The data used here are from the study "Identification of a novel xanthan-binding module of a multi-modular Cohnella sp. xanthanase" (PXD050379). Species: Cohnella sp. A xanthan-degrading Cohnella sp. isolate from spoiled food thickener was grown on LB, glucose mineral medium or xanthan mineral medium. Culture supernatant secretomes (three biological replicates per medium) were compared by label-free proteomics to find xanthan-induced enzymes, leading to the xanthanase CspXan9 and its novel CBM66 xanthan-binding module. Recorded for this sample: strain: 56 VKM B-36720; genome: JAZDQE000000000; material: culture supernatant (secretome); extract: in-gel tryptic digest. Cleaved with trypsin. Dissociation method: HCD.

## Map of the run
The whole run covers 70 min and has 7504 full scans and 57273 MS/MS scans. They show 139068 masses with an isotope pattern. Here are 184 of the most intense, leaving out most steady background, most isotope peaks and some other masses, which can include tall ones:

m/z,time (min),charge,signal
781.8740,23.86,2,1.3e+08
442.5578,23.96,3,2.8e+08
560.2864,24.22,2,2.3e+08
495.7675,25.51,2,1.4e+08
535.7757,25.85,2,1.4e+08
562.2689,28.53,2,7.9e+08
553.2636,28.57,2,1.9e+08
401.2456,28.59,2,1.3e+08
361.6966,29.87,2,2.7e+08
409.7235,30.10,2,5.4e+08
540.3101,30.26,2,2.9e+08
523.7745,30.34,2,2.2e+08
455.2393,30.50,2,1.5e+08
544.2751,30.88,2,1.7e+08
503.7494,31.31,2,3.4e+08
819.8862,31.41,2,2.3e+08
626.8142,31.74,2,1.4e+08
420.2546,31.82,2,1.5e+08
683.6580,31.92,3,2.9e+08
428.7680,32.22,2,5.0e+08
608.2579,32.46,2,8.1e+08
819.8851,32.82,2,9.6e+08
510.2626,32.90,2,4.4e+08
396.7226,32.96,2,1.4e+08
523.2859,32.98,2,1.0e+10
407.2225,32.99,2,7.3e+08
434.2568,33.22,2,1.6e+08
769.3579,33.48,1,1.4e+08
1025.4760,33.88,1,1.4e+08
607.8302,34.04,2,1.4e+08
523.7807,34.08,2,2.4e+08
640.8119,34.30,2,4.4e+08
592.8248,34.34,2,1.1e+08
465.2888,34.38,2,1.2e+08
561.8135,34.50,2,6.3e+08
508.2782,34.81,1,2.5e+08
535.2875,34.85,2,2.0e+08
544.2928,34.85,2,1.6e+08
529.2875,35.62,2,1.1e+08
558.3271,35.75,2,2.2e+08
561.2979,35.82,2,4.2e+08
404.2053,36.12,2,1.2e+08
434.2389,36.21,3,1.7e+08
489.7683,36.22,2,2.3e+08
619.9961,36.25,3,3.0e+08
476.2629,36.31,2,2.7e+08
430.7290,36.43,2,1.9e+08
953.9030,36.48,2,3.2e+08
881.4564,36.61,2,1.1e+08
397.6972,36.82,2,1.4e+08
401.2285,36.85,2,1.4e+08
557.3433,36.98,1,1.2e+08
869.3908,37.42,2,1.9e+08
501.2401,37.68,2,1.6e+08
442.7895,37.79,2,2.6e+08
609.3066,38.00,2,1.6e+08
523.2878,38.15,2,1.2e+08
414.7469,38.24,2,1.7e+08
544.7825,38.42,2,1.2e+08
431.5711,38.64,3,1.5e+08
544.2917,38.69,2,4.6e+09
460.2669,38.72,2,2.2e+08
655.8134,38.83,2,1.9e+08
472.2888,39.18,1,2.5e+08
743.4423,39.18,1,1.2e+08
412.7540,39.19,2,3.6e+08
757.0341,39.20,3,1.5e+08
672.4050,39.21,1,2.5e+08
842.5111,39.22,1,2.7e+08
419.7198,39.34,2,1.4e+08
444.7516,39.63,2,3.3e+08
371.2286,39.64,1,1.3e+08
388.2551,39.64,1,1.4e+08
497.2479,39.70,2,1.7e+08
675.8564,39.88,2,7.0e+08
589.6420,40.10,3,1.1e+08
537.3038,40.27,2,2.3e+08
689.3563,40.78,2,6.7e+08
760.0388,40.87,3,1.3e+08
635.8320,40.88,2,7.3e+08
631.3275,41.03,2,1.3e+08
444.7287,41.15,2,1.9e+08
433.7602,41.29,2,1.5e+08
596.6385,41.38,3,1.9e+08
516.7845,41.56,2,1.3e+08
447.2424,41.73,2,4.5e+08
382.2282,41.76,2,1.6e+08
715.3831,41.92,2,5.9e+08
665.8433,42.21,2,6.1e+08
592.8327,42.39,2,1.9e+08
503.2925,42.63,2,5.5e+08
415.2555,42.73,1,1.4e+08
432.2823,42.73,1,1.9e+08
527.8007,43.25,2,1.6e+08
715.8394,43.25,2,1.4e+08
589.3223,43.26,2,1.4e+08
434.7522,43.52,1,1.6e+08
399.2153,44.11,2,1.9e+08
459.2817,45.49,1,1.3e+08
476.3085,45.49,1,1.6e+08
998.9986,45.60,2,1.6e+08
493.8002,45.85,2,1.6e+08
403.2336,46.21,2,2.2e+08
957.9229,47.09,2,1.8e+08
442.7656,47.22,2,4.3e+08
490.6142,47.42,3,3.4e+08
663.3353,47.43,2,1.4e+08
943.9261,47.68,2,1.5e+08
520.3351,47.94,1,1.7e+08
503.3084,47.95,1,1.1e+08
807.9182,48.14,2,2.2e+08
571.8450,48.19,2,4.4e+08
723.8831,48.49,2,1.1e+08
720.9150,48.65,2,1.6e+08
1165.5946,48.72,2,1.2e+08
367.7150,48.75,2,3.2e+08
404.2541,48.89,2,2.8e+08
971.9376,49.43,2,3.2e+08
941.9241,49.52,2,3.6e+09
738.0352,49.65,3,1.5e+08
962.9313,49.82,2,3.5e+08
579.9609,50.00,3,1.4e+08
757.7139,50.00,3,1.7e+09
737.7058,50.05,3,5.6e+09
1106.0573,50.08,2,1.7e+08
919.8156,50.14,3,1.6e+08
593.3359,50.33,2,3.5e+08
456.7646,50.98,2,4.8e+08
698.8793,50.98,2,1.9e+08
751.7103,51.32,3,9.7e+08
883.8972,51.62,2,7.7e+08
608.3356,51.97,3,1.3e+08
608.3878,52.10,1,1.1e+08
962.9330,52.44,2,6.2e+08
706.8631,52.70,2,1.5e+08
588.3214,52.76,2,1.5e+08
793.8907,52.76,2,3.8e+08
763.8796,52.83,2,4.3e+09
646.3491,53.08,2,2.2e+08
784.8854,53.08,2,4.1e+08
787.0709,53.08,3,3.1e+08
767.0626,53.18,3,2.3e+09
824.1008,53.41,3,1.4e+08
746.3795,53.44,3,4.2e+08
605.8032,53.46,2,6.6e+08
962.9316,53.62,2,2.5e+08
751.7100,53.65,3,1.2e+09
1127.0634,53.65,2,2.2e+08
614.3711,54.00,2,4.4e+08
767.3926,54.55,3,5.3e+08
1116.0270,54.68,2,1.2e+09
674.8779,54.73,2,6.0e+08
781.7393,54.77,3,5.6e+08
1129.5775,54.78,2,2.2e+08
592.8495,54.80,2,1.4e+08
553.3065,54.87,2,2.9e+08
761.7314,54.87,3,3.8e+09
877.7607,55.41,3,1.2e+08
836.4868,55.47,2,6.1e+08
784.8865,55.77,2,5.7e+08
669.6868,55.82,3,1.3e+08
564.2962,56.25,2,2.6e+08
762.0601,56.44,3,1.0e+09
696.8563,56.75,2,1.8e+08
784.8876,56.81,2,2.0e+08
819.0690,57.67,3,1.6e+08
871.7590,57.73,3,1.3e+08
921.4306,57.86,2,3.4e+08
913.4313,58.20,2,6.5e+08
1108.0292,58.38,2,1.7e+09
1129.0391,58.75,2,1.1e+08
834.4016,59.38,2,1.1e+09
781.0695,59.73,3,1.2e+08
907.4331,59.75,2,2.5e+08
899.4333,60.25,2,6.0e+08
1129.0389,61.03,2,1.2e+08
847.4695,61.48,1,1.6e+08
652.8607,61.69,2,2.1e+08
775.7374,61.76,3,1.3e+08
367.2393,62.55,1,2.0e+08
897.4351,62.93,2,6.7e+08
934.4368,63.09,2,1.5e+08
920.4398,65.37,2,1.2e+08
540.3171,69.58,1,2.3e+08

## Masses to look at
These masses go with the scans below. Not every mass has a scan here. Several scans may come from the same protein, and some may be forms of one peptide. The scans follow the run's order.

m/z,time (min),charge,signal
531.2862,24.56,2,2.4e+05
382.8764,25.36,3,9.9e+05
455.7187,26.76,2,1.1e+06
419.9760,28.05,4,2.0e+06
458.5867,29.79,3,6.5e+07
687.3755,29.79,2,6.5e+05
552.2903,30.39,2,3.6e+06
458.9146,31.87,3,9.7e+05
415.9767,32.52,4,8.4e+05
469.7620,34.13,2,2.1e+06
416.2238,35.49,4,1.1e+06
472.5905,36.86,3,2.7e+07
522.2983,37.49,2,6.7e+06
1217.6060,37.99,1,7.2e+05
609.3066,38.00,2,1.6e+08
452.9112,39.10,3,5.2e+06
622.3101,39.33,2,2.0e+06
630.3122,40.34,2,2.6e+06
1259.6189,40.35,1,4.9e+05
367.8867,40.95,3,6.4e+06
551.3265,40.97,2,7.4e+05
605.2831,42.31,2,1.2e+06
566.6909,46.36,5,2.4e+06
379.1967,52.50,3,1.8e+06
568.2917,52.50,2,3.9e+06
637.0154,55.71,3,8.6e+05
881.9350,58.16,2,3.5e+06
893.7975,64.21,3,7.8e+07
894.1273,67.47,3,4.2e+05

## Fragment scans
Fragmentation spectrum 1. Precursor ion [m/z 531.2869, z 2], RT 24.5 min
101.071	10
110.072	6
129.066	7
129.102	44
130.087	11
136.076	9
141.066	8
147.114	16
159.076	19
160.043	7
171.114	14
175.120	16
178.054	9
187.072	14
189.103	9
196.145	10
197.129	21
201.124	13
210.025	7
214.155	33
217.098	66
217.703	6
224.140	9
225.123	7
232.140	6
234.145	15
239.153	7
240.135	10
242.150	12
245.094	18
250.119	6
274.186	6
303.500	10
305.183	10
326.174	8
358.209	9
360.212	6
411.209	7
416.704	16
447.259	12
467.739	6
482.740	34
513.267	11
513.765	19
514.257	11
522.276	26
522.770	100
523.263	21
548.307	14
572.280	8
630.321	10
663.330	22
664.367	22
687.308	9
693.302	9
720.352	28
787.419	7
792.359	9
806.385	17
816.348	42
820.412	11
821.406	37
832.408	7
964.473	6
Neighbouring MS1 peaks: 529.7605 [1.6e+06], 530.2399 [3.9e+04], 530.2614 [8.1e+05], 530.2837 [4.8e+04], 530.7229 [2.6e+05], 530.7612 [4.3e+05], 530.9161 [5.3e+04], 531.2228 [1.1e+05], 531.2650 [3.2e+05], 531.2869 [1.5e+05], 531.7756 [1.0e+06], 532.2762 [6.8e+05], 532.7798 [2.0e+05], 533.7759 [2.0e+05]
Proposed sequence: QLTGNTAAASK
Assignment confidence: confident, 99%
Not ruled out: none found
From: Flagellin (KB449_35815, A0ABT6TU15, Cohnella hashimotonis)
Annotation:
* 522.770 = precursor-NH3++
* 129.102 = y1-H2O
* 214.155 = a2
* 522.276 = precursor-H2O++
* 147.114 = y1
* 234.145 = y2
* 548.307 = y6
* 447.259 = y5
* 242.150 = b2
* 514.257 = b5
* 820.412 = y9
* 130.087 = y1-NH3
* 101.071 = a1
* 305.183 = y3
* 224.140 = b2-H2O
* 358.209 = y4-H2O
* 326.174 = b3-NH3
* 225.123 = b2-NH3

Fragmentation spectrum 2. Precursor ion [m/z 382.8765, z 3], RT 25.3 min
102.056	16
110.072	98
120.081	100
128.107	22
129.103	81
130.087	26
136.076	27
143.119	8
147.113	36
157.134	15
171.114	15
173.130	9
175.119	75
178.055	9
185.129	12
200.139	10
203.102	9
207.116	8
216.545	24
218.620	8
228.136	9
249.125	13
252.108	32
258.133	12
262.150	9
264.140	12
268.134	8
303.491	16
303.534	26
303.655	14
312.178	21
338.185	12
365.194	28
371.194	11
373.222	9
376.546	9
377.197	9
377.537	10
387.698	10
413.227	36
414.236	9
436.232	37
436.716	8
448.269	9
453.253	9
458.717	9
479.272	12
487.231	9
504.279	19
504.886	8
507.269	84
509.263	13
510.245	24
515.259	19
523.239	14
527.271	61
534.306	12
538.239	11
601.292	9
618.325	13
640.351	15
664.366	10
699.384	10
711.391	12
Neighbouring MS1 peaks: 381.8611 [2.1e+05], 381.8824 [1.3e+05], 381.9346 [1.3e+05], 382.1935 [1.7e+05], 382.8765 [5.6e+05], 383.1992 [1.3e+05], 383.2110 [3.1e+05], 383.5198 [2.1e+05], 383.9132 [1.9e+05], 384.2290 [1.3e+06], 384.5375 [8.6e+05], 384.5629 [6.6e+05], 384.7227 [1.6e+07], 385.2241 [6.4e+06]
Proposed sequence: HNIAALNTHR
Assignment confidence: confident, 99%
Not ruled out: none found
From: Flagellin (KB449_35815, A0ABT6TU15, Cohnella hashimotonis)
Annotation:
* 110.072 = immonium H
* 507.269 = b5
* 175.119 = y1
* 527.271 = y4
* 436.232 = b4
* 413.227 = y3
* 252.108 = b2
* 365.194 = b3
* 510.245 = y4-NH3
* 312.178 = y2
* 157.134 = IA-CO internal
* 640.351 = y5
* 509.263 = y4-H2O
* 711.391 = y6
* 479.272 = a5
* 185.129 = IA internal
* 264.140 = y4++
* 200.139 = NI-CO internal
* 377.197 = precursor-NH3+++
* 228.136 = NI internal
* 207.116 = y3++
* 218.620 = b4++

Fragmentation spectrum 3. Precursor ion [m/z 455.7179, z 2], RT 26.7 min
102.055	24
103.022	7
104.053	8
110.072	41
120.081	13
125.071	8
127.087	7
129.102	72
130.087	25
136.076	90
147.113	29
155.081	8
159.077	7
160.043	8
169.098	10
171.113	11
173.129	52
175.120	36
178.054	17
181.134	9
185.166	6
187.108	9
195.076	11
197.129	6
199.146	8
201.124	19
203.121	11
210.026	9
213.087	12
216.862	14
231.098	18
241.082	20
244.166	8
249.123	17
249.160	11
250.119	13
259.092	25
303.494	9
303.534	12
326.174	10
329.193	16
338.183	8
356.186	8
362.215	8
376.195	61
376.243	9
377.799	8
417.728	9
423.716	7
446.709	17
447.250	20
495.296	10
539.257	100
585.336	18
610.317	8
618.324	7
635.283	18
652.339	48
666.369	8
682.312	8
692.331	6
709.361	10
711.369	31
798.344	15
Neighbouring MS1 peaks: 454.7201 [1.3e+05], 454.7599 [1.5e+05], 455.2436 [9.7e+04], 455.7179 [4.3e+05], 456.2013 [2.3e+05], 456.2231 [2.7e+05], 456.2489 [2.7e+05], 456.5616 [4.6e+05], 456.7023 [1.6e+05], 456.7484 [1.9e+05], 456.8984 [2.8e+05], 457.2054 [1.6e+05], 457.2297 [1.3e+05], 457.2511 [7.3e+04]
Proposed sequence: EEIYSNR
Assignment confidence: fairly confident, 90%
Not ruled out: none found
From: Hypoxanthine phosphoribosyltransferase (hpt, A0ABT6TS70, Cohnella hashimotonis)
Annotation:
* 539.257 = y4
* 136.076 = immonium Y
* 376.195 = y3
* 652.339 = y5
* 175.120 = y1
* 259.092 = b2
* 102.055 = a1
* 241.082 = b2-H2O
* 231.098 = a2
* 446.709 = precursor-H2O++

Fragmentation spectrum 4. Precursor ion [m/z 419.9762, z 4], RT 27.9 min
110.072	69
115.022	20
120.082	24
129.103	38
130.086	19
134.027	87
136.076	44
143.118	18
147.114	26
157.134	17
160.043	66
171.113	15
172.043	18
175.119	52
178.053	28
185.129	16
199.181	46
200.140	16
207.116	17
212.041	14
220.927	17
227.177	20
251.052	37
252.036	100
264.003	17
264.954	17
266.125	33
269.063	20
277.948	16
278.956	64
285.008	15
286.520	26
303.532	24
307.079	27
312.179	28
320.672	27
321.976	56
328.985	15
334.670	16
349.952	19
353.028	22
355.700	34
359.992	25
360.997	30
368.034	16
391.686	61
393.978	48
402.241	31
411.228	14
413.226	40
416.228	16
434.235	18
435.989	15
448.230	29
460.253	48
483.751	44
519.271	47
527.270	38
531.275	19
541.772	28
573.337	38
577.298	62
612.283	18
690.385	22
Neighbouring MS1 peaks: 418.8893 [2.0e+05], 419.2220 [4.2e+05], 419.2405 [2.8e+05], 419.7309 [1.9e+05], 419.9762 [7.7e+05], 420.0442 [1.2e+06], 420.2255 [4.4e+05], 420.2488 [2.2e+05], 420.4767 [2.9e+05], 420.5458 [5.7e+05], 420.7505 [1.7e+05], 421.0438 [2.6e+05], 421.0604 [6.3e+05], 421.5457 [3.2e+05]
Against scan 2, the neutral mass is about 530.27 Da heavier. Recurring here: that scan's y1, y2, y3, y3++ and y4. Moved by the same mass, divided by the ion's charge: that scan's b4++ to 483.751 (b8++ here).
Proposed sequence: M[Oxidation]RINHNIAALNTHR
Assignment confidence: confident, 99%
Not ruled out: none found
From: Flagellin (KB449_35815, A0ABT6TU15, Cohnella hashimotonis)
Annotation:
* 110.072 = immonium H
* 175.119 = y1
* 519.271 = b9++
* 483.751 = b8++
* 413.226 = y3
* 527.270 = y4
* 448.230 = b7++
* 312.179 = y2
* 531.275 = b4
* 207.116 = y3++
* 334.670 = b5++

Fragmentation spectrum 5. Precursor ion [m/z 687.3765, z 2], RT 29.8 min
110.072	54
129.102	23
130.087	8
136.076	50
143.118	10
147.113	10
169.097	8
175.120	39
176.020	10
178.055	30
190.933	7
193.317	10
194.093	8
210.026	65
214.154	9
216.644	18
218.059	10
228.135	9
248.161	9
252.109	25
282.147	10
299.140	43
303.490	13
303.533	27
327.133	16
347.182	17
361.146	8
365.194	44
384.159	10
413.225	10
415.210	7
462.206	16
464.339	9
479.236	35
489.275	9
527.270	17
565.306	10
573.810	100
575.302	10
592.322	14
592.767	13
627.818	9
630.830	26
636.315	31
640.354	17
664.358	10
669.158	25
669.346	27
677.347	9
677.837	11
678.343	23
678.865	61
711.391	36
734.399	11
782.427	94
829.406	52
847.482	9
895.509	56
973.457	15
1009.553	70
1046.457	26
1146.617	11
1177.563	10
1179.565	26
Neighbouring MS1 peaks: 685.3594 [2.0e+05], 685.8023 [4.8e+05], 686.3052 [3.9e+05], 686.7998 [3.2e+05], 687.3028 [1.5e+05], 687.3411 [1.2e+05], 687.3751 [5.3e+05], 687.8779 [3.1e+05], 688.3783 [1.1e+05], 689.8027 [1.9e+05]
Against scan 2, this peptide measures about 227.13 Da heavier. Recurring here: that scan's y1, y3, y4, y5 and y6. Shifted by that mass: that scan's b2 to 479.236 (b4 here), b3 to 592.322 (b5 here), b5 to 734.399 (b7 here).
Proposed sequence: INHNIAALNTHR
Assignment confidence: confident, 99%
Not ruled out: none found
From: Flagellin (KB449_35815, A0ABT6TU15, Cohnella hashimotonis)
Annotation:
* 573.810 = y10++
* 782.427 = y7
* 1009.553 = y9
* 678.865 = precursor-NH3++
* 895.509 = y8
* 110.072 = immonium H
* 365.194 = b3
* 175.120 = y1
* 711.391 = y6
* 479.236 = b4
* 630.830 = y11++
* 252.109 = NH internal
* 640.354 = y5
* 527.270 = y4
* 347.182 = b3-H2O
* 462.206 = b4-NH3
* 592.322 = b5
* 734.399 = b7
* 1146.617 = y10
* 413.225 = y3
* 575.302 = b5-NH3
* 847.482 = b8
* 228.135 = b2

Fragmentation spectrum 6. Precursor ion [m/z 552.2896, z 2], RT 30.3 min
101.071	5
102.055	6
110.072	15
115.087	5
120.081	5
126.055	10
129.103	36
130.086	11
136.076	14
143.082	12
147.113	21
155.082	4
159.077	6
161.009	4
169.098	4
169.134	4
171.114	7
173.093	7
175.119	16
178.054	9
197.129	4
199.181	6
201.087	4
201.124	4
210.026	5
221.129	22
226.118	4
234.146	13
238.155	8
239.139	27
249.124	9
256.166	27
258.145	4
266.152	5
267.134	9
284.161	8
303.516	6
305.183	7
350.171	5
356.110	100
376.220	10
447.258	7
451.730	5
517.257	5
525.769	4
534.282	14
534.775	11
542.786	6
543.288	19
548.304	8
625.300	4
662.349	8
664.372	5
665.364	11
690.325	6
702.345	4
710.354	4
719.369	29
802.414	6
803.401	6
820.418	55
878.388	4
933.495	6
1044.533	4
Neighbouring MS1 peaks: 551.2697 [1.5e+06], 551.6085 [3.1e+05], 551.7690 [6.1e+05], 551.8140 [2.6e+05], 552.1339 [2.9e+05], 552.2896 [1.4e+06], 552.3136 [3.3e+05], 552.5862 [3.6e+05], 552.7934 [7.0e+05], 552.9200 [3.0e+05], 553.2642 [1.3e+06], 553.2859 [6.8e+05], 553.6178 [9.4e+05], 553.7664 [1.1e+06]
Relative to scan 1, the neutral mass is about 42.01 Da heavier. Shared peaks include scan 1's y1, y2, y3, y5, y6 and y9. Shifted by that mass: scan 1's b2 to 284.161.
Proposed sequence: [Acetyl]-QLTGNTAAASK
Assignment confidence: leaning, 80%
Not ruled out: anything else [doubtful, 20%]
From: Flagellin (KB449_35815, A0ABT6TU15, Cohnella hashimotonis), if the peptide is right
Annotation:
* 820.418 = y9
* 129.103 = y1-H2O
* 719.369 = y8
* 256.166 = a2
* 147.113 = y1
* 543.288 = precursor-H2O++
* 234.146 = y2
* 143.082 = a1
* 130.086 = y1-NH3
* 376.220 = y4
* 267.134 = b2-NH3
* 548.304 = y6
* 662.349 = y7
* 284.161 = b2
* 305.183 = y3
* 447.258 = y5
* 933.495 = y10
* 802.414 = y9-H2O
* 266.152 = b2-H2O
* 101.071 = immonium Q
* 702.345 = y8-NH3
* 710.354 = b7-H2O

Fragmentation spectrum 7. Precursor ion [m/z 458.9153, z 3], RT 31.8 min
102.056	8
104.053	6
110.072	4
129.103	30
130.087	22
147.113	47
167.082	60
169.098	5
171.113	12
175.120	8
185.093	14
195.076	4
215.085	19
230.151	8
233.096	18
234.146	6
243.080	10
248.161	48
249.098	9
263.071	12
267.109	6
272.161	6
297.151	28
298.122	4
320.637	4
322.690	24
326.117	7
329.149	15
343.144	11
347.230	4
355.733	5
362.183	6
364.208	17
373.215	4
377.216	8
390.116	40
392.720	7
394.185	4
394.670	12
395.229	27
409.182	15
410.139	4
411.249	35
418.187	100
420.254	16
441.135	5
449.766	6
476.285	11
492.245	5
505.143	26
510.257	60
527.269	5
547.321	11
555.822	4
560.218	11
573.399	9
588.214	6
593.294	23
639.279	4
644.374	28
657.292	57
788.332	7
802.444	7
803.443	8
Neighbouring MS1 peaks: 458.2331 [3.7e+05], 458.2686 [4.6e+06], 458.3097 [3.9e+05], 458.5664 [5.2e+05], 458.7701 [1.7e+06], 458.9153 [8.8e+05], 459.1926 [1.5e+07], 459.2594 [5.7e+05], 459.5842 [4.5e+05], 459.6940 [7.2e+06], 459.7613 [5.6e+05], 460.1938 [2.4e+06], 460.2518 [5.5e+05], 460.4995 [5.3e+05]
Proposed sequence: no reliable match

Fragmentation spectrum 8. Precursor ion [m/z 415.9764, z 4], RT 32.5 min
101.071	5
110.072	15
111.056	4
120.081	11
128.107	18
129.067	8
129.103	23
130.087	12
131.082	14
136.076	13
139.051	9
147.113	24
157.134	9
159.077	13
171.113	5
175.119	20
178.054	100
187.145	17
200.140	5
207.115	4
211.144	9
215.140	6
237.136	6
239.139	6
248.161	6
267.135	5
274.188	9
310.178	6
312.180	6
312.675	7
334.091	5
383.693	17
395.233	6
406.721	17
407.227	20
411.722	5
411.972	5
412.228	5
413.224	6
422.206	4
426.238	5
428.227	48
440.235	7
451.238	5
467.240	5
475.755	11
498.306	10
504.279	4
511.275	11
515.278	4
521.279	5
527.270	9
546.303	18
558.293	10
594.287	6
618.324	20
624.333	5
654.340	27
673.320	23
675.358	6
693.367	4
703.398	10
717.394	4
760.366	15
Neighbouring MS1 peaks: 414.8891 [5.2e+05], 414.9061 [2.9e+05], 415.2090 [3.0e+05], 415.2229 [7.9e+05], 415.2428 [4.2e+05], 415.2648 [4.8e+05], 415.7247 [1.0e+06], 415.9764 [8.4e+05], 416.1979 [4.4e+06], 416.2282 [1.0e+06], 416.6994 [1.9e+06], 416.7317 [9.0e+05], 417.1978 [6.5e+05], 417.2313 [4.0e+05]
Compared with scan 4, the neutral mass is about 16.00 Da lighter. Recurring here: scan 4's y1, y2, y3, y3++ and y4. Moved by the same mass, divided by the ion's charge: that scan's b4 to 515.278, b7++ to 440.235, b8++ to 475.755, b9++ to 511.275.
Proposed sequence: MRINHNIAALNTHR
Assignment confidence: confident, 99%
Not ruled out: none found
From: Flagellin (KB449_35815, A0ABT6TU15, Cohnella hashimotonis)
Annotation:
* 175.119 = y1
* 383.693 = b6++
* 110.072 = immonium H
* 475.755 = b8++
* 511.275 = b9++
* 527.270 = y4
* 440.235 = b7++
* 675.358 = b12++
* 312.180 = y2
* 413.224 = y3
* 467.240 = b8-NH3++
* 411.722 = precursor-NH3++++
* 411.972 = precursor-NH3++++ iso1
* 515.278 = b4
* 207.115 = y3++

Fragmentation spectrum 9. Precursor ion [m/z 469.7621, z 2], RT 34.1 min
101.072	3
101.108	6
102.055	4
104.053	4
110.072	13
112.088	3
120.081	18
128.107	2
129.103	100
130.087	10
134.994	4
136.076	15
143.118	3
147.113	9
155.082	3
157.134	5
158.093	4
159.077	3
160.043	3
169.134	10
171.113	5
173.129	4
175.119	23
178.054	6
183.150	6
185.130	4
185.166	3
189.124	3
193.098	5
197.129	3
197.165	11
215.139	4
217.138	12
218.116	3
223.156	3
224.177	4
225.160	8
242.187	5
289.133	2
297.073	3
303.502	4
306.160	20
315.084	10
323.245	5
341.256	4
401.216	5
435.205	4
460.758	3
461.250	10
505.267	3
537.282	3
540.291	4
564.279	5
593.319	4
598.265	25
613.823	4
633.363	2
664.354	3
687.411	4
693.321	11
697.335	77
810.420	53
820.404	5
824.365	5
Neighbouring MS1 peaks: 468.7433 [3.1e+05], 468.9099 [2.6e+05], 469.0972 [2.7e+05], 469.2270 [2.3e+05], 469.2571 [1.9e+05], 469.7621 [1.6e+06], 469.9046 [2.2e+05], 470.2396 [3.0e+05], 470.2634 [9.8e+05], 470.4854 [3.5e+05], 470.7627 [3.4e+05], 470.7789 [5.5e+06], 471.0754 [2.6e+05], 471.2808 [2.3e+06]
Proposed sequence: KLVYEMR
Assignment confidence: confident, 99%
Not ruled out: none found
From: Coproheme decarboxylase (chdC, A0ABT6TBU5, Cohnella hashimotonis)
Annotation:
* 697.335 = y5
* 810.420 = y6
* 598.265 = y4
* 175.119 = y1
* 306.160 = y2
* 136.076 = immonium Y
* 461.250 = precursor-NH3++
* 225.160 = b2-NH3
* 101.108 = a1
* 242.187 = b2
* 323.245 = b3-H2O
* 104.053 = immonium M
* 435.205 = y3
* 102.055 = immonium E
* 158.093 = y1-NH3
* 341.256 = b3
* 224.177 = b2-H2O
* 505.267 = LVYE internal
* 112.088 = immonium R-NH3
* 460.758 = precursor-H2O++
* 633.363 = b5
* 289.133 = y2-NH3

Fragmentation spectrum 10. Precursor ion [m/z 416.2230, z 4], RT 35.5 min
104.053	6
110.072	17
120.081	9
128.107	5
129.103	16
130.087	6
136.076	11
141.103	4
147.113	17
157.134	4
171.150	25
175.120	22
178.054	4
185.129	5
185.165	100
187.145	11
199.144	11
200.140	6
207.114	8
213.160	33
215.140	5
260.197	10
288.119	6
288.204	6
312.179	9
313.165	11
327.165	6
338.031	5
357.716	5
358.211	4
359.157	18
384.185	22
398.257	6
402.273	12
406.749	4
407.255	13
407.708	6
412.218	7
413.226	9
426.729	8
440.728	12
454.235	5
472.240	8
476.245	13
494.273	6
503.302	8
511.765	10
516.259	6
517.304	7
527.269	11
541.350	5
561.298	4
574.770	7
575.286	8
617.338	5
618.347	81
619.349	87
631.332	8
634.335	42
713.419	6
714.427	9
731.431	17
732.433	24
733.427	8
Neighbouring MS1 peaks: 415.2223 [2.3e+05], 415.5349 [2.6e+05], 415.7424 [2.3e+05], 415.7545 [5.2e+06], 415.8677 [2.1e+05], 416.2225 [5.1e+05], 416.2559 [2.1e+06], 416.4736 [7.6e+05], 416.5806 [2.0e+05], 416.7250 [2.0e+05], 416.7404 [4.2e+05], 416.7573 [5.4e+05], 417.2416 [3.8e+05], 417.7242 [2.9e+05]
Compared with scan 8, the neutral mass is about 0.99 Da heavier. The peaks in common include that scan's y1, y2, y3, y3++ and y4. Shifted by that mass, divided by the ion's charge: scan 8's b4 to 516.259, b6++ to 384.185, b7++ to 440.728, b8++ to 476.245, b9++ to 511.765.
Proposed sequence: MRIN[Deamidated]HNIAALNTHR
Assignment confidence: fairly confident, 90%
Not ruled out: none found
From: Flagellin (KB449_35815, A0ABT6TU15, Cohnella hashimotonis)
Annotation:
* 384.185 = b6++
* 175.120 = y1
* 110.072 = immonium H
* 476.245 = b8++
* 440.728 = b7++
* 527.269 = y4
* 511.765 = b9++
* 413.226 = y3
* 312.179 = y2
* 631.332 = y11++
* 207.114 = y3++
* 516.259 = b4
* 104.053 = immonium M
* 327.165 = b5++

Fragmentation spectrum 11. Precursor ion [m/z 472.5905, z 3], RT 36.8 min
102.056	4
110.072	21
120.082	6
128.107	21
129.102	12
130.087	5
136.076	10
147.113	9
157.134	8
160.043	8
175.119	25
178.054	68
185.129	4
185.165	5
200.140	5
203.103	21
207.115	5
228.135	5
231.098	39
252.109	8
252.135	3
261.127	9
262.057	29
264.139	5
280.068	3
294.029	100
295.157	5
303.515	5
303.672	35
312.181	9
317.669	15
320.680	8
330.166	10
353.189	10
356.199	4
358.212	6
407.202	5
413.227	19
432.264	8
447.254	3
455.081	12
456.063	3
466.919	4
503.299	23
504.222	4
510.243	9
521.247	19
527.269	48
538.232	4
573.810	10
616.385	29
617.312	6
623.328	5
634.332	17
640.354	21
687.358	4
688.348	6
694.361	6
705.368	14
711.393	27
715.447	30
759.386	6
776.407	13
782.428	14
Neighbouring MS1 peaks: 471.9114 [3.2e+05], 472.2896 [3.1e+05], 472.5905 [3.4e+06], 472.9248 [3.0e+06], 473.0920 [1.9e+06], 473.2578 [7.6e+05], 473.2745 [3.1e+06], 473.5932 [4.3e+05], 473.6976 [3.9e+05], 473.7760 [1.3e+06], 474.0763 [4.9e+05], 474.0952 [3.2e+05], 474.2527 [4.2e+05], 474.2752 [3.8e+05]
Against scan 5, this peptide measures about 42.01 Da heavier. Shared peaks include scan 5's y1, y3, y4, y5, y6, y7 and y10++. Moved by the same mass: that scan's b3 to 407.202, b4 to 521.247, b5 to 634.332, b7 to 776.407.
Proposed sequence: [Acetyl]-INHNIAALNTHR
Assignment confidence: fairly confident, 85%
Not ruled out: anything else [doubtful, 15%]
From: Flagellin (KB449_35815, A0ABT6TU15, Cohnella hashimotonis)
Annotation:
* 527.269 = y4
* 711.393 = y6
* 175.119 = y1
* 128.107 = a1
* 640.354 = y5
* 110.072 = immonium H
* 521.247 = b4
* 413.227 = y3
* 634.332 = b5
* 317.669 = b5++
* 782.428 = y7
* 705.368 = b6
* 776.407 = b7
* 573.810 = y10++
* 353.189 = b6++
* 510.243 = y4-NH3
* 312.181 = y2
* 261.127 = b4++
* 252.109 = NH internal
* 320.680 = y5++
* 157.134 = IA-CO internal
* 694.361 = y6-NH3
* 759.386 = b7-NH3
* 617.312 = b5-NH3
* 688.348 = b6-NH3
* 623.328 = y5-NH3
* 228.135 = NI internal
* 207.115 = y3++
* 264.139 = y4++
* 200.140 = NI-CO internal
* 407.202 = b3
* 687.358 = b6-H2O
* 504.222 = b4-NH3
* 466.919 = precursor-NH3+++
* 185.129 = IA internal
* 356.199 = y6++
* 252.135 = b2-H2O

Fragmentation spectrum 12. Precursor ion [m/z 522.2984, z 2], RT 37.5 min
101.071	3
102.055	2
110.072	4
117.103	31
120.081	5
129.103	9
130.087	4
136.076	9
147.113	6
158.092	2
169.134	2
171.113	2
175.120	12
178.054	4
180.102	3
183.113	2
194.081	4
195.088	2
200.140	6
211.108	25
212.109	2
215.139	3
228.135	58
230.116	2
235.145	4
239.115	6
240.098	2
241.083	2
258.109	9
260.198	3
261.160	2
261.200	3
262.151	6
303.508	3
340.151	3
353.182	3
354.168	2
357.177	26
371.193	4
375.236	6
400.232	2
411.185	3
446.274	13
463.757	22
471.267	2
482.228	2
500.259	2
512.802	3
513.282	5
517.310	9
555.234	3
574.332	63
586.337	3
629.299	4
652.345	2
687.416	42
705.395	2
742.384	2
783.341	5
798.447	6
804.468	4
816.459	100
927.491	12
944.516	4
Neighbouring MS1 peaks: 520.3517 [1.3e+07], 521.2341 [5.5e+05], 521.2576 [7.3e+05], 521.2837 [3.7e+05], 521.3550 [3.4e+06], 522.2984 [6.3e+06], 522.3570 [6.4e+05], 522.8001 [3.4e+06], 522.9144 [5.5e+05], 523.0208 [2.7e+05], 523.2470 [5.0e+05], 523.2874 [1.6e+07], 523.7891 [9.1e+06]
Proposed sequence: VQELGAAISR
Assignment confidence: confident, 99%
Not ruled out: none found
From: a variant or close relative of Hypoxanthine phosphoribosyltransferase (hpt, A0ABT6TS70, Cohnella hashimotonis)
Annotation:
* 816.459 = y8
* 574.332 = y6
* 228.135 = b2
* 687.416 = y7
* 357.177 = b3
* 211.108 = b2-NH3
* 463.757 = y9-H2O++
* 446.274 = y4
* 175.120 = y1
* 927.491 = y9-NH3
* 517.310 = y5
* 258.109 = QE internal
* 262.151 = y2
* 798.447 = y8-H2O
* 375.236 = y3
* 200.140 = a2
* 371.193 = QEL internal
* 944.516 = y9
* 340.151 = b3-NH3
* 101.071 = immonium Q
* 353.182 = QEL-H2O internal
* 102.055 = immonium E
* 212.109 = b2-NH3 iso1
* 171.113 = LG internal
* 158.092 = y1-NH3
* 240.098 = QE-H2O internal
* 230.116 = QE-CO internal

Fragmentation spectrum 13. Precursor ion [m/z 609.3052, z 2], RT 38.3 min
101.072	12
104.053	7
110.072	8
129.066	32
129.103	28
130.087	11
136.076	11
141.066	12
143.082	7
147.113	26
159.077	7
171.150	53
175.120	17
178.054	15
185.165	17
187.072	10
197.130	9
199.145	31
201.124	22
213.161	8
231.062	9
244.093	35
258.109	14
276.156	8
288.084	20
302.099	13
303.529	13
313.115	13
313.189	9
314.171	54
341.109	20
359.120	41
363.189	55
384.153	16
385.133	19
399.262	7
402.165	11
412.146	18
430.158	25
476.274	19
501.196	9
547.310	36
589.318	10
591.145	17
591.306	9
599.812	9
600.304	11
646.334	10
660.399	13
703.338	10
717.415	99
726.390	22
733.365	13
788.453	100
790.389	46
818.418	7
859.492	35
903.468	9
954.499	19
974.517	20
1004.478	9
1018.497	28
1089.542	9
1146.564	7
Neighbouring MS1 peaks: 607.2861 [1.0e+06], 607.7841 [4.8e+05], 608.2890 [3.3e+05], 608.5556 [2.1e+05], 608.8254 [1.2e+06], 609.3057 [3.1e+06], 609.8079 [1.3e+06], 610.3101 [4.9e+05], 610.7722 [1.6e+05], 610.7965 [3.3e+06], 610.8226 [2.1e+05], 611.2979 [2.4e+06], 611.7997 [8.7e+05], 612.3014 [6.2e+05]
Proposed sequence: AGDDAAGLAISEK
Assignment confidence: confident, 99%
Not ruled out: none found
From: Flagellin (KB449_35815, A0ABT6TU15, Cohnella hashimotonis)
Annotation:
* 788.453 = y8
* 717.415 = y7
* 363.189 = y3
* 359.120 = b4
* 547.310 = y5
* 859.492 = y9
* 244.093 = b3
* 129.066 = b2
* 129.103 = y1-H2O
* 147.113 = y1
* 430.158 = b5
* 201.124 = IS internal
* 341.109 = b4-H2O
* 288.084 = GDD internal
* 974.517 = y10
* 476.274 = y4
* 412.146 = b5-H2O
* 258.109 = DAA internal
* 302.099 = DDA internal
* 660.399 = y6
* 101.072 = a2
* 402.165 = a5
* 600.304 = precursor-H2O++
* 130.087 = y1-NH3
* 187.072 = DA internal
* 231.062 = DD internal
* 1089.542 = y11
* 501.196 = b6
* 313.189 = AAGL internal
* 276.156 = y2
* 159.077 = DA-CO internal
* 1146.564 = y12
* 143.082 = AA internal

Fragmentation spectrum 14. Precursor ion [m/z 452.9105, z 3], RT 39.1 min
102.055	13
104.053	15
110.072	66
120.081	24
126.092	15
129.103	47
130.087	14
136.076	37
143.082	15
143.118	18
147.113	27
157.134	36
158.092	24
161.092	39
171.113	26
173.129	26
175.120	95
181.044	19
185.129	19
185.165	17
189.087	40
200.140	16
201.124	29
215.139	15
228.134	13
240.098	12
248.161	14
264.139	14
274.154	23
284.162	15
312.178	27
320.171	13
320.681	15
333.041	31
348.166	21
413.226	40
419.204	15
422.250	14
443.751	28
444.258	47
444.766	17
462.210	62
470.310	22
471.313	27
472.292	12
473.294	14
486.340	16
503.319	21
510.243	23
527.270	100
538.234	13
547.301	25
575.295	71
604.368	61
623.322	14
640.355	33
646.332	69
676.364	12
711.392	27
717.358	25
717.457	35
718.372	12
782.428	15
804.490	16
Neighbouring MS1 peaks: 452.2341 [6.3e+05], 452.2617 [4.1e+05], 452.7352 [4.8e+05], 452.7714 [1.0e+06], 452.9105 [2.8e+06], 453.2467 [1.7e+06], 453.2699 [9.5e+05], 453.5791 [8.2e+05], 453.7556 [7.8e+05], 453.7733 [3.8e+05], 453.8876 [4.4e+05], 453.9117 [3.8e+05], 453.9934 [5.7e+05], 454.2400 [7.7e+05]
Proposed sequence: IN[Ammonia-loss]HNIAALNTHR
Assignment confidence: tentative, 40%
Not ruled out: INHN[Ammonia-loss]IAALNTHR [doubtful, 30%]; anything else [doubtful, 30%]
From: Flagellin (KB449_35815, A0ABT6TU15, Cohnella hashimotonis), if the peptide is right
Annotation (top candidate):
* 527.270 = y4
* 175.120 = y1
* 575.295 = b5
* 646.332 = b6
* 110.072 = immonium H
* 462.210 = b4
* 413.226 = y3
* 157.134 = IA-CO internal
* 640.355 = y5
* 711.392 = y6
* 312.178 = y2
* 547.301 = a5
* 158.092 = y1-NH3
* 510.243 = y4-NH3
* 348.166 = b3
* 185.129 = IA internal
* 200.140 = NI-CO internal
* 782.428 = y7
* 320.681 = y5++
* 143.082 = AA internal
* 623.322 = y5-NH3
* 264.139 = y4++
* 320.171 = a3
* 228.134 = NI internal

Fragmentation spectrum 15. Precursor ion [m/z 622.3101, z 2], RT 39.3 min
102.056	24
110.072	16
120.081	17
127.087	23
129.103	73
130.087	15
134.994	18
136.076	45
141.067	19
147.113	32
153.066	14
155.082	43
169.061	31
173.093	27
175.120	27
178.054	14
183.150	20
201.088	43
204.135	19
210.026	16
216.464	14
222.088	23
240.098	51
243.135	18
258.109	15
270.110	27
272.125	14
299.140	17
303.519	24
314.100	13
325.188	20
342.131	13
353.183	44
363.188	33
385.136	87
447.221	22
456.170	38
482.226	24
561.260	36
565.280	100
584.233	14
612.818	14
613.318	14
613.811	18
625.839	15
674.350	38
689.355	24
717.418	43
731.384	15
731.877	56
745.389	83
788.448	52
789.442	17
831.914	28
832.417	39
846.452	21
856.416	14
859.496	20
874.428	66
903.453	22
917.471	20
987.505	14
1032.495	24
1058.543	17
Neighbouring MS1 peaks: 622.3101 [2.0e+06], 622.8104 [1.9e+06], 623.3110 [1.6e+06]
Against scan 13, the neutral mass is about 26.01 Da heavier. Shared peaks include that scan's y1, y3, y7, y8 and y9. Moved by the same mass: scan 13's b2 to 155.082, b3 to 270.110, b4 to 385.136, b5 to 456.170.
Proposed sequence: [Delta:H(2)C(2)]-AGDDAAGLAISEK
Assignment confidence: fairly confident, 90%
Not ruled out: none found
From: Flagellin (KB449_35815, A0ABT6TU15, Cohnella hashimotonis)
Annotation:
* 565.280 = y12-NH3++
* 385.136 = b4
* 129.103 = y1-H2O
* 788.448 = y8
* 717.418 = y7
* 155.082 = b2
* 456.170 = b5
* 363.188 = y3
* 147.113 = y1
* 270.110 = b3
* 102.056 = immonium E
* 127.087 = a2
* 859.496 = y9
* 130.087 = y1-NH3
* 258.109 = DAA internal
* 584.233 = b7

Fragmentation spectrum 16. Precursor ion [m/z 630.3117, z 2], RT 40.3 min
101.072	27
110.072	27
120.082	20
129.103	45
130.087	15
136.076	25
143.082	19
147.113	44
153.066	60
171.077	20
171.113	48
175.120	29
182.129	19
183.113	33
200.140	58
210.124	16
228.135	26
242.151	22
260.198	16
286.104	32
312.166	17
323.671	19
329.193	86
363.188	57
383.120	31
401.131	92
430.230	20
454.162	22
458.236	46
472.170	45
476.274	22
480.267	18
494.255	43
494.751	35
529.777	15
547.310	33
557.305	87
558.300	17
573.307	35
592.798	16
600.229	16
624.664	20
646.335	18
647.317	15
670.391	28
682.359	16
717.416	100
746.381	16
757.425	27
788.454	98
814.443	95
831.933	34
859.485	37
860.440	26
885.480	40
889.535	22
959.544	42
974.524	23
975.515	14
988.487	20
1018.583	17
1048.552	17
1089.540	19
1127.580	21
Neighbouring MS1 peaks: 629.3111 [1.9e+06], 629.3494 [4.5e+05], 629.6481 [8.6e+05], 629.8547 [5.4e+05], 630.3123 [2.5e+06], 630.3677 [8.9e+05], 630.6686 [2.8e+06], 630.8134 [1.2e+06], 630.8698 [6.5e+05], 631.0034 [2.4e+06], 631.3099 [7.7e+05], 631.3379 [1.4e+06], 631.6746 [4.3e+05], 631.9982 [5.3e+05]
Against scan 13, this peptide measures about 42.01 Da heavier. Shared peaks include scan 13's y3, y4, y5, y7, y8, y9, y10 and y11. Shifted by that mass: scan 13's b2 to 171.077, b3 to 286.104, b4 to 401.131, b5 to 472.170.
Proposed sequence: [Acetyl]-AGDDAAGLAISEK
Assignment confidence: fairly confident, 90%
Not ruled out: none found
From: Flagellin (KB449_35815, A0ABT6TU15, Cohnella hashimotonis)
Annotation:
* 717.416 = y7
* 788.454 = y8
* 401.131 = b4
* 153.066 = b2-H2O
* 363.188 = y3
* 472.170 = b5
* 129.103 = y1-H2O
* 147.113 = y1
* 859.485 = y9
* 547.310 = y5
* 286.104 = b3
* 383.120 = b4-H2O
* 974.524 = y10
* 454.162 = b5-H2O
* 476.274 = y4
* 242.151 = AGL internal
* 171.077 = b2
* 143.082 = a2
* 1089.540 = y11
* 600.229 = b7
* 130.087 = y1-NH3

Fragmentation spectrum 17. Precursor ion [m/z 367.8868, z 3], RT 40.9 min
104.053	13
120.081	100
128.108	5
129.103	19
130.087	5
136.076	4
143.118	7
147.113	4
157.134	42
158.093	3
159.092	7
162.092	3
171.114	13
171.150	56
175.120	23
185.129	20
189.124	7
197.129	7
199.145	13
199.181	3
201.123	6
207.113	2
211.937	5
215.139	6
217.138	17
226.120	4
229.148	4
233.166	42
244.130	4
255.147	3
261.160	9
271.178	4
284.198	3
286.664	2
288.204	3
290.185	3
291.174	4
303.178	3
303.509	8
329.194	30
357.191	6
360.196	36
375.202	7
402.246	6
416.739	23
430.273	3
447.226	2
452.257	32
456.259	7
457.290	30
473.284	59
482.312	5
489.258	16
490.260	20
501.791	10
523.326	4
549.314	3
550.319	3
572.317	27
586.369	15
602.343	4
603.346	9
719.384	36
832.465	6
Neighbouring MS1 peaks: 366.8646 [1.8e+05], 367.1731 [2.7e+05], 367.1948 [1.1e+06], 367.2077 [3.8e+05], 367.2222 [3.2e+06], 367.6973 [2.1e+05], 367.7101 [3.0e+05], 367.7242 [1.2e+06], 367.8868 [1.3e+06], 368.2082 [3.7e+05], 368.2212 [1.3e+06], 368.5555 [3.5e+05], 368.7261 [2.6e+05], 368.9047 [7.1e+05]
Proposed sequence: VVALFDKPGR
Assignment confidence: confident, 99%
Not ruled out: none found
From: Hypoxanthine phosphoribosyltransferase (hpt, A0ABT6TS70, Cohnella hashimotonis)
Annotation:
* 120.081 = immonium F
* 171.150 = a2
* 157.134 = AL-CO internal
* 233.166 = LF-CO internal
* 719.384 = y6
* 360.196 = y6++
* 452.257 = y8++
* 457.290 = y4
* 329.194 = y3
* 572.317 = y5
* 175.120 = y1
* 416.739 = y7++
* 185.129 = AL internal
* 199.145 = b2
* 171.114 = VA internal
* 501.791 = y9++
* 261.160 = LF internal
* 143.118 = VA-CO internal
* 832.465 = y7
* 244.130 = DK internal
* 229.148 = y4++
* 284.198 = VAL internal
* 158.093 = y1-NH3
* 447.226 = ALFD internal
* 286.664 = y5++

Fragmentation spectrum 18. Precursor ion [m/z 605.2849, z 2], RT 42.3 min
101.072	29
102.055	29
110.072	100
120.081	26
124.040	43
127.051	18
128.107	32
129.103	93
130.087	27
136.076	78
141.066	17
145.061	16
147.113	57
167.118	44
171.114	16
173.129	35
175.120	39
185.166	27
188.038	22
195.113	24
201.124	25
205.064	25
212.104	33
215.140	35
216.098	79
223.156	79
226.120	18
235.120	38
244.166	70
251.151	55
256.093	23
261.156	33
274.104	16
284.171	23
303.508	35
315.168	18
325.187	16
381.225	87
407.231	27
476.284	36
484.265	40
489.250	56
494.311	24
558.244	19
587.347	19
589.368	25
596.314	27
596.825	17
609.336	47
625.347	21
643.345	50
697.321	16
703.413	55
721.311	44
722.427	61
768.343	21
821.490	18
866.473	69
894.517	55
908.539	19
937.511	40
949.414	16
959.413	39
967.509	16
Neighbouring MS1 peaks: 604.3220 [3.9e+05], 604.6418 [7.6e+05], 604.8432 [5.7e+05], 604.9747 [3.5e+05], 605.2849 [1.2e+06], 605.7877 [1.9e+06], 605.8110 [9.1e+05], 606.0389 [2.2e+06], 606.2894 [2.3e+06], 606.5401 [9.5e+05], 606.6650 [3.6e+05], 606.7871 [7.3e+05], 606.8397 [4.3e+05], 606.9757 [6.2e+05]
Proposed sequence: HIC[Carbamidomethyl]FYPMNK
Assignment confidence: confident, 99%
Not ruled out: none found
From: Coproheme decarboxylase (chdC, A0ABT6TBU5, Cohnella hashimotonis)
Annotation:
* 110.072 = immonium H
* 129.103 = y1-H2O
* 223.156 = a2
* 136.076 = immonium Y
* 147.113 = y1
* 489.250 = y4
* 251.151 = b2
* 721.311 = b5
* 959.413 = y7
* 261.156 = y2
* 130.087 = y1-NH3
* 120.081 = immonium F
* 949.414 = b7

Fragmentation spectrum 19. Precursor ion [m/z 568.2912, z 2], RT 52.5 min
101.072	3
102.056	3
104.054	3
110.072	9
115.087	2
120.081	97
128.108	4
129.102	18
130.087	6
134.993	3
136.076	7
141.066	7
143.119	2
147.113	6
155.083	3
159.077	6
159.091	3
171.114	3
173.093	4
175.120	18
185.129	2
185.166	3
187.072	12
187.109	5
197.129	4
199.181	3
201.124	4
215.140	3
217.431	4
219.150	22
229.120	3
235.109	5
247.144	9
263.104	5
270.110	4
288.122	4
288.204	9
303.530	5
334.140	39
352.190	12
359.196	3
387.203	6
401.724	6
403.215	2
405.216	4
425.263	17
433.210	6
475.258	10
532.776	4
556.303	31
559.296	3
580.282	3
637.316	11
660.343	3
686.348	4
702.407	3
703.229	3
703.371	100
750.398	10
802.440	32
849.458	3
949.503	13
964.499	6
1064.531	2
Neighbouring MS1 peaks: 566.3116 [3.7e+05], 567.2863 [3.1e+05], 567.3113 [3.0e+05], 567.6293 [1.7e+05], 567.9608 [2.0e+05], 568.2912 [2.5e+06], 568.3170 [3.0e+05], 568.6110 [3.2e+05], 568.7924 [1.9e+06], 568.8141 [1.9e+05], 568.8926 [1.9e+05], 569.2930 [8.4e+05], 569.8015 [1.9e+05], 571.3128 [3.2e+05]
Proposed sequence: ADFVFMHLR
Assignment confidence: confident, 99%
Not ruled out: none found
From: Coproheme decarboxylase (chdC, A0ABT6TBU5, Cohnella hashimotonis)
Annotation:
* 703.371 = y5
* 120.081 = immonium F
* 334.140 = b3
* 802.440 = y6
* 556.303 = y4
* 219.150 = FV-CO internal
* 175.120 = y1
* 425.263 = y3
* 949.503 = y7
* 187.072 = b2
* 352.190 = y5++
* 475.258 = y7++
* 110.072 = immonium H
* 288.204 = y2
* 247.144 = FV internal
* 159.077 = a2
* 401.724 = y6++
* 433.210 = b4
* 263.104 = DF internal
* 235.109 = DF-CO internal
* 405.216 = a4
* 686.348 = y5-NH3
* 532.776 = y8++
* 104.054 = immonium M
* 580.282 = b5
* 1064.531 = y8

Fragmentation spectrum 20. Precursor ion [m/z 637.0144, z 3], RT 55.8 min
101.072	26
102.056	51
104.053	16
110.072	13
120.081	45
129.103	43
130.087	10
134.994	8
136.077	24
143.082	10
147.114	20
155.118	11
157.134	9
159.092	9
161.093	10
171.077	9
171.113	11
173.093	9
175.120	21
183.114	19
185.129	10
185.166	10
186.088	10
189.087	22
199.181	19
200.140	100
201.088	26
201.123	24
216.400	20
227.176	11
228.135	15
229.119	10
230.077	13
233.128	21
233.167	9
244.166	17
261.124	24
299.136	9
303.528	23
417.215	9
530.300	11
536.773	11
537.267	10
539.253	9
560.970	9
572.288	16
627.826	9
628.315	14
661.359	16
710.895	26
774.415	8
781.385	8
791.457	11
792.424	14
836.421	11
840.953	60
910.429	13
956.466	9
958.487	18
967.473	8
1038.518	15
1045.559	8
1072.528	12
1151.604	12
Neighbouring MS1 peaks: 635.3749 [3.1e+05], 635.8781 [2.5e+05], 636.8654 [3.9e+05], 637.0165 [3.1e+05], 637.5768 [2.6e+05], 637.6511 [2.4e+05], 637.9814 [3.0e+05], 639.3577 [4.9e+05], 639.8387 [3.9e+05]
Proposed sequence: NLPYVGILKEEIYSNR with an M+1 precursor
Assignment confidence: confident, 98%
Not ruled out: none found
From: Hypoxanthine phosphoribosyltransferase (hpt, A0ABT6TS70, Cohnella hashimotonis)
Annotation:
* 200.140 = a2
* 840.953 = y14++
* 102.056 = immonium E
* 710.895 = y12++
* 136.077 = immonium Y
* 261.124 = y4-H2O++
* 175.120 = y1
* 661.359 = y11++
* 1038.518 = y8
* 228.135 = b2
* 792.424 = y13++
* 910.429 = y7
* 1151.604 = y9
* 530.300 = PYVGI internal
* 560.970 = y14+++
* 417.215 = PYVG internal
* 539.253 = y4
* 781.385 = y6

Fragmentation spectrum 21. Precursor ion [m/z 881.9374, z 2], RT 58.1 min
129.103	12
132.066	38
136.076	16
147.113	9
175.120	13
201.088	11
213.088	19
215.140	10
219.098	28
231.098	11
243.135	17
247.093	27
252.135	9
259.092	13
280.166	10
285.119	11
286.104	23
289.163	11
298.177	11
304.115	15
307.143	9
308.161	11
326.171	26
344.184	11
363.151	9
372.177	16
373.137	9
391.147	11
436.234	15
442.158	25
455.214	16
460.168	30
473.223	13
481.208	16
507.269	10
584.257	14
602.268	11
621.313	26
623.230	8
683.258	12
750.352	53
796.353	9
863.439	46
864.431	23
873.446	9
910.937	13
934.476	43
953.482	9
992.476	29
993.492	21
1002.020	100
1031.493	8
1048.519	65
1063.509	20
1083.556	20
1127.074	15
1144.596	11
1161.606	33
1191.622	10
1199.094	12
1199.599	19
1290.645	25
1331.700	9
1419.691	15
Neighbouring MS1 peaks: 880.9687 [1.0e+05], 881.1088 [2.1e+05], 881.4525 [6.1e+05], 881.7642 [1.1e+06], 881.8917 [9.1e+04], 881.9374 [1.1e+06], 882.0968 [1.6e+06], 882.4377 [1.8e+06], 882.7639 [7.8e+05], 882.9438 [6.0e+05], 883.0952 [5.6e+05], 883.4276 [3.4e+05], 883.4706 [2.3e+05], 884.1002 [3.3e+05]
Proposed sequence: ETLEELNAIENAFNR
Assignment confidence: confident, 99%
Not ruled out: none found
From: Coproheme decarboxylase (chdC, A0ABT6TBU5, Cohnella hashimotonis)
Annotation:
* 1048.519 = y9
* 750.352 = y6
* 863.439 = y7
* 934.476 = y8
* 1161.606 = y10
* 326.171 = b3-H2O
* 621.313 = y5
* 1290.645 = y11
* 213.088 = b2-H2O
* 243.135 = LE internal
* 372.177 = LEE internal
* 455.214 = b4-H2O
* 436.234 = y3
* 1419.691 = y12
* 584.257 = b5-H2O
* 473.223 = b4
* 259.092 = EE internal
* 175.120 = y1
* 231.098 = b2
* 289.163 = y2
* 602.268 = b5
* 344.184 = b3
* 215.140 = TL internal
* 507.269 = y4
* 1031.493 = y9-NH3

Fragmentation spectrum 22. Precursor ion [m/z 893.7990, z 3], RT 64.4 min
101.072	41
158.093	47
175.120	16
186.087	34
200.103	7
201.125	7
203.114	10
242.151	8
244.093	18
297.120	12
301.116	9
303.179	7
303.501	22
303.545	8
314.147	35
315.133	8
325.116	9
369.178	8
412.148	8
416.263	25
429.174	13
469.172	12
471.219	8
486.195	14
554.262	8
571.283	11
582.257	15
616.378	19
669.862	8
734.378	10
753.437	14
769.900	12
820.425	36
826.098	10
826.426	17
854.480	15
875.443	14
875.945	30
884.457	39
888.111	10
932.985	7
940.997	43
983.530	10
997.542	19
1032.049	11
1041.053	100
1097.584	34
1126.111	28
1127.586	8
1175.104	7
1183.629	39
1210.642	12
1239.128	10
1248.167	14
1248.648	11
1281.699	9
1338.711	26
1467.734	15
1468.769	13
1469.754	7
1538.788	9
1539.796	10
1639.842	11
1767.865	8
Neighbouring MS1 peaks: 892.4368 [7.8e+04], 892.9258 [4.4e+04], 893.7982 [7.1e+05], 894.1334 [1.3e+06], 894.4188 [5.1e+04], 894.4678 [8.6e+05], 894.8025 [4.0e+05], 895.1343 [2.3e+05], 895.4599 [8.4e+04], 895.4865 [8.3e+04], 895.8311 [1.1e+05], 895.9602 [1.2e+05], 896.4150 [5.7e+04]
Proposed sequence: NAQDGISLIQTAEGALNETHSILQR
Assignment confidence: confident, 99%
Not ruled out: none found
From: Flagellin (KB449_35815, A0ABT6TU15, Cohnella hashimotonis)
Annotation:
* 1041.053 = y19++
* 158.093 = a2
* 940.997 = y17++
* 101.072 = immonium Q
* 884.457 = y16++
* 1183.629 = y22++
* 820.425 = y15++
* 314.147 = b3
* 1097.584 = y9
* 186.087 = b2
* 875.945 = y16-NH3++
* 1126.111 = y21++
* 1338.711 = y12
* 416.263 = y3
* 616.378 = y5
* 997.542 = y18++
* 244.093 = QD internal
* 175.120 = y1
* 582.257 = b6-NH3
* 854.480 = y7
* 753.437 = y6
* 486.195 = b5
* 875.443 = y16-H2O++
* 429.174 = b4
* 1210.642 = y10
* 769.900 = y14++
* 297.120 = b3-NH3
* 469.172 = b5-NH3
* 1032.049 = y19-H2O++
* 1639.842 = y15
* 888.111 = precursor-NH3+++
* 983.530 = y8
* 734.378 = y13++
* 1539.796 = y14 iso1
* 1239.128 = y23-NH3++
* 1538.788 = y14
* 1281.699 = y11
* 301.116 = QDG internal
* 315.133 = AQD internal
* 242.151 = IQ internal
* 412.148 = b4-NH3
* 669.862 = y12++
* 201.125 = IS internal
* 1175.104 = y22-NH3++
* 303.179 = y2
* 200.103 = AQ internal

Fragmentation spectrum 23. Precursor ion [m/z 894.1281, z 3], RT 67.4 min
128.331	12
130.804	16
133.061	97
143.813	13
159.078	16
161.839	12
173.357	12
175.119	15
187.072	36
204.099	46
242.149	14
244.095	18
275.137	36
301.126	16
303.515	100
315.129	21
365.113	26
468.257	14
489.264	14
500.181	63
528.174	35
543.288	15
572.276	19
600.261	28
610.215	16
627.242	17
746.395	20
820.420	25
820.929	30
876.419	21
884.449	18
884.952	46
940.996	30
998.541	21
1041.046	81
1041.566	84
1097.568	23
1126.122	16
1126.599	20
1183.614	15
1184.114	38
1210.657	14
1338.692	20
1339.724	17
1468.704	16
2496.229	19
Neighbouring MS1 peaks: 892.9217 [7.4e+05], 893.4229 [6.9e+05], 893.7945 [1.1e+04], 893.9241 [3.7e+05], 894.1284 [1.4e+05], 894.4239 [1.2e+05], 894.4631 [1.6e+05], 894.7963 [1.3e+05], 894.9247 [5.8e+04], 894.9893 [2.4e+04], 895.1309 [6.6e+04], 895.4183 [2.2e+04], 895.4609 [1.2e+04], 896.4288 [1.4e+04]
Relative to scan 22, the neutral mass is about 0.99 Da heavier. Recurring here: that scan's y9, y10, y12, y15++, y16++, y17++, y19++ and y22++. Shifted by that mass: that scan's b2 to 187.072, b3 to 315.129.
Proposed sequence: N[Deamidated]AQDGISLIQTAEGALNETHSILQR
Assignment confidence: fairly confident, 85%
Not ruled out: anything else [doubtful, 15%]
From: Flagellin (KB449_35815, A0ABT6TU15, Cohnella hashimotonis)
Annotation:
* 1041.046 = y19++
* 1184.114 = y22++ iso1
* 187.072 = b2
* 940.996 = y17++
* 820.929 = y15++ iso1
* 600.261 = b6
* 820.420 = y15++
* 1097.568 = y9
* 315.129 = b3
* 1338.692 = y12
* 884.449 = y16++
* 159.078 = a2
* 1183.614 = y22++
* 175.119 = y1
* 1210.657 = y10
* 242.149 = GAL internal

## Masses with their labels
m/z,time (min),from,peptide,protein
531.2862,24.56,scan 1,QLTGNTAAASK,Flagellin (A0ABT6TU15)
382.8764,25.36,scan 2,HNIAALNTHR,Flagellin (A0ABT6TU15)
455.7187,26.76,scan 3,EEIYSNR,hpt
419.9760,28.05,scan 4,M[Oxidation]RINHNIAALNTHR,Flagellin (A0ABT6TU15)
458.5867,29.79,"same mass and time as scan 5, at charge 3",INHNIAALNTHR,Flagellin (A0ABT6TU15)
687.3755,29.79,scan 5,INHNIAALNTHR,Flagellin (A0ABT6TU15)
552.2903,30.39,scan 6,[Acetyl]-QLTGNTAAASK (uncertain),"Flagellin (A0ABT6TU15), if the peptide is right"
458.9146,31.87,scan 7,unknown,-
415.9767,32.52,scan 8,MRINHNIAALNTHR,Flagellin (A0ABT6TU15)
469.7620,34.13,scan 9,KLVYEMR,chdC
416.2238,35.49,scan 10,MRIN[Deamidated]HNIAALNTHR,Flagellin (A0ABT6TU15)
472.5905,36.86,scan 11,[Acetyl]-INHNIAALNTHR,Flagellin (A0ABT6TU15)
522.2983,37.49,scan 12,VQELGAAISR,a variant or close relative of hpt
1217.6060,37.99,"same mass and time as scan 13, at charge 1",AGDDAAGLAISEK,Flagellin (A0ABT6TU15)
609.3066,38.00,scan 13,AGDDAAGLAISEK,Flagellin (A0ABT6TU15)
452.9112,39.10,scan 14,IN[Ammonia-loss]HNIAALNTHR (only a guess),"Flagellin (A0ABT6TU15), if the peptide is right"
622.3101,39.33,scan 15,[Delta:H(2)C(2)]-AGDDAAGLAISEK,Flagellin (A0ABT6TU15)
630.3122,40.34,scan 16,[Acetyl]-AGDDAAGLAISEK,Flagellin (A0ABT6TU15)
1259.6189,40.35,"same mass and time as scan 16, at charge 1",[Acetyl]-AGDDAAGLAISEK,Flagellin (A0ABT6TU15)
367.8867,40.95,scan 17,VVALFDKPGR,hpt
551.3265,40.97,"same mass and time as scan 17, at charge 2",VVALFDKPGR,hpt
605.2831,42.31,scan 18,HIC[Carbamidomethyl]FYPMNK,chdC
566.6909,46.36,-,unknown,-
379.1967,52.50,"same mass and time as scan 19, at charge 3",ADFVFMHLR,chdC
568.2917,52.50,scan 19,ADFVFMHLR,chdC
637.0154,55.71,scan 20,NLPYVGILKEEIYSNR with an M+1 precursor,hpt
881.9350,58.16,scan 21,ETLEELNAIENAFNR,chdC
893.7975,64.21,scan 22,NAQDGISLIQTAEGALNETHSILQR,Flagellin (A0ABT6TU15)
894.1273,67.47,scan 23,N[Deamidated]AQDGISLIQTAEGALNETHSILQR,Flagellin (A0ABT6TU15)

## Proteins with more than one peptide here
- Scans 1, 2, 4, 5, 8, 10, 11, 13, 15, 16, 22 and 23: 6 peptides of Flagellin (KB449_35815, A0ABT6TU15, Cohnella hashimotonis). These scans cover residues 1-25, 39-51 and 65-89 of its 538 residues. Scans 6 and 14 may belong here too.
- Scans 3, 12, 17 and 20: 4 peptides of Hypoxanthine phosphoribosyltransferase (hpt, A0ABT6TS70, Cohnella hashimotonis) or of its close relatives.
- Scans 9, 18, 19 and 21: 4 peptides of Coproheme decarboxylase (chdC, A0ABT6TBU5, Cohnella hashimotonis). These scans cover residues 68-91, 140-148 and 211-217 of its 248 residues.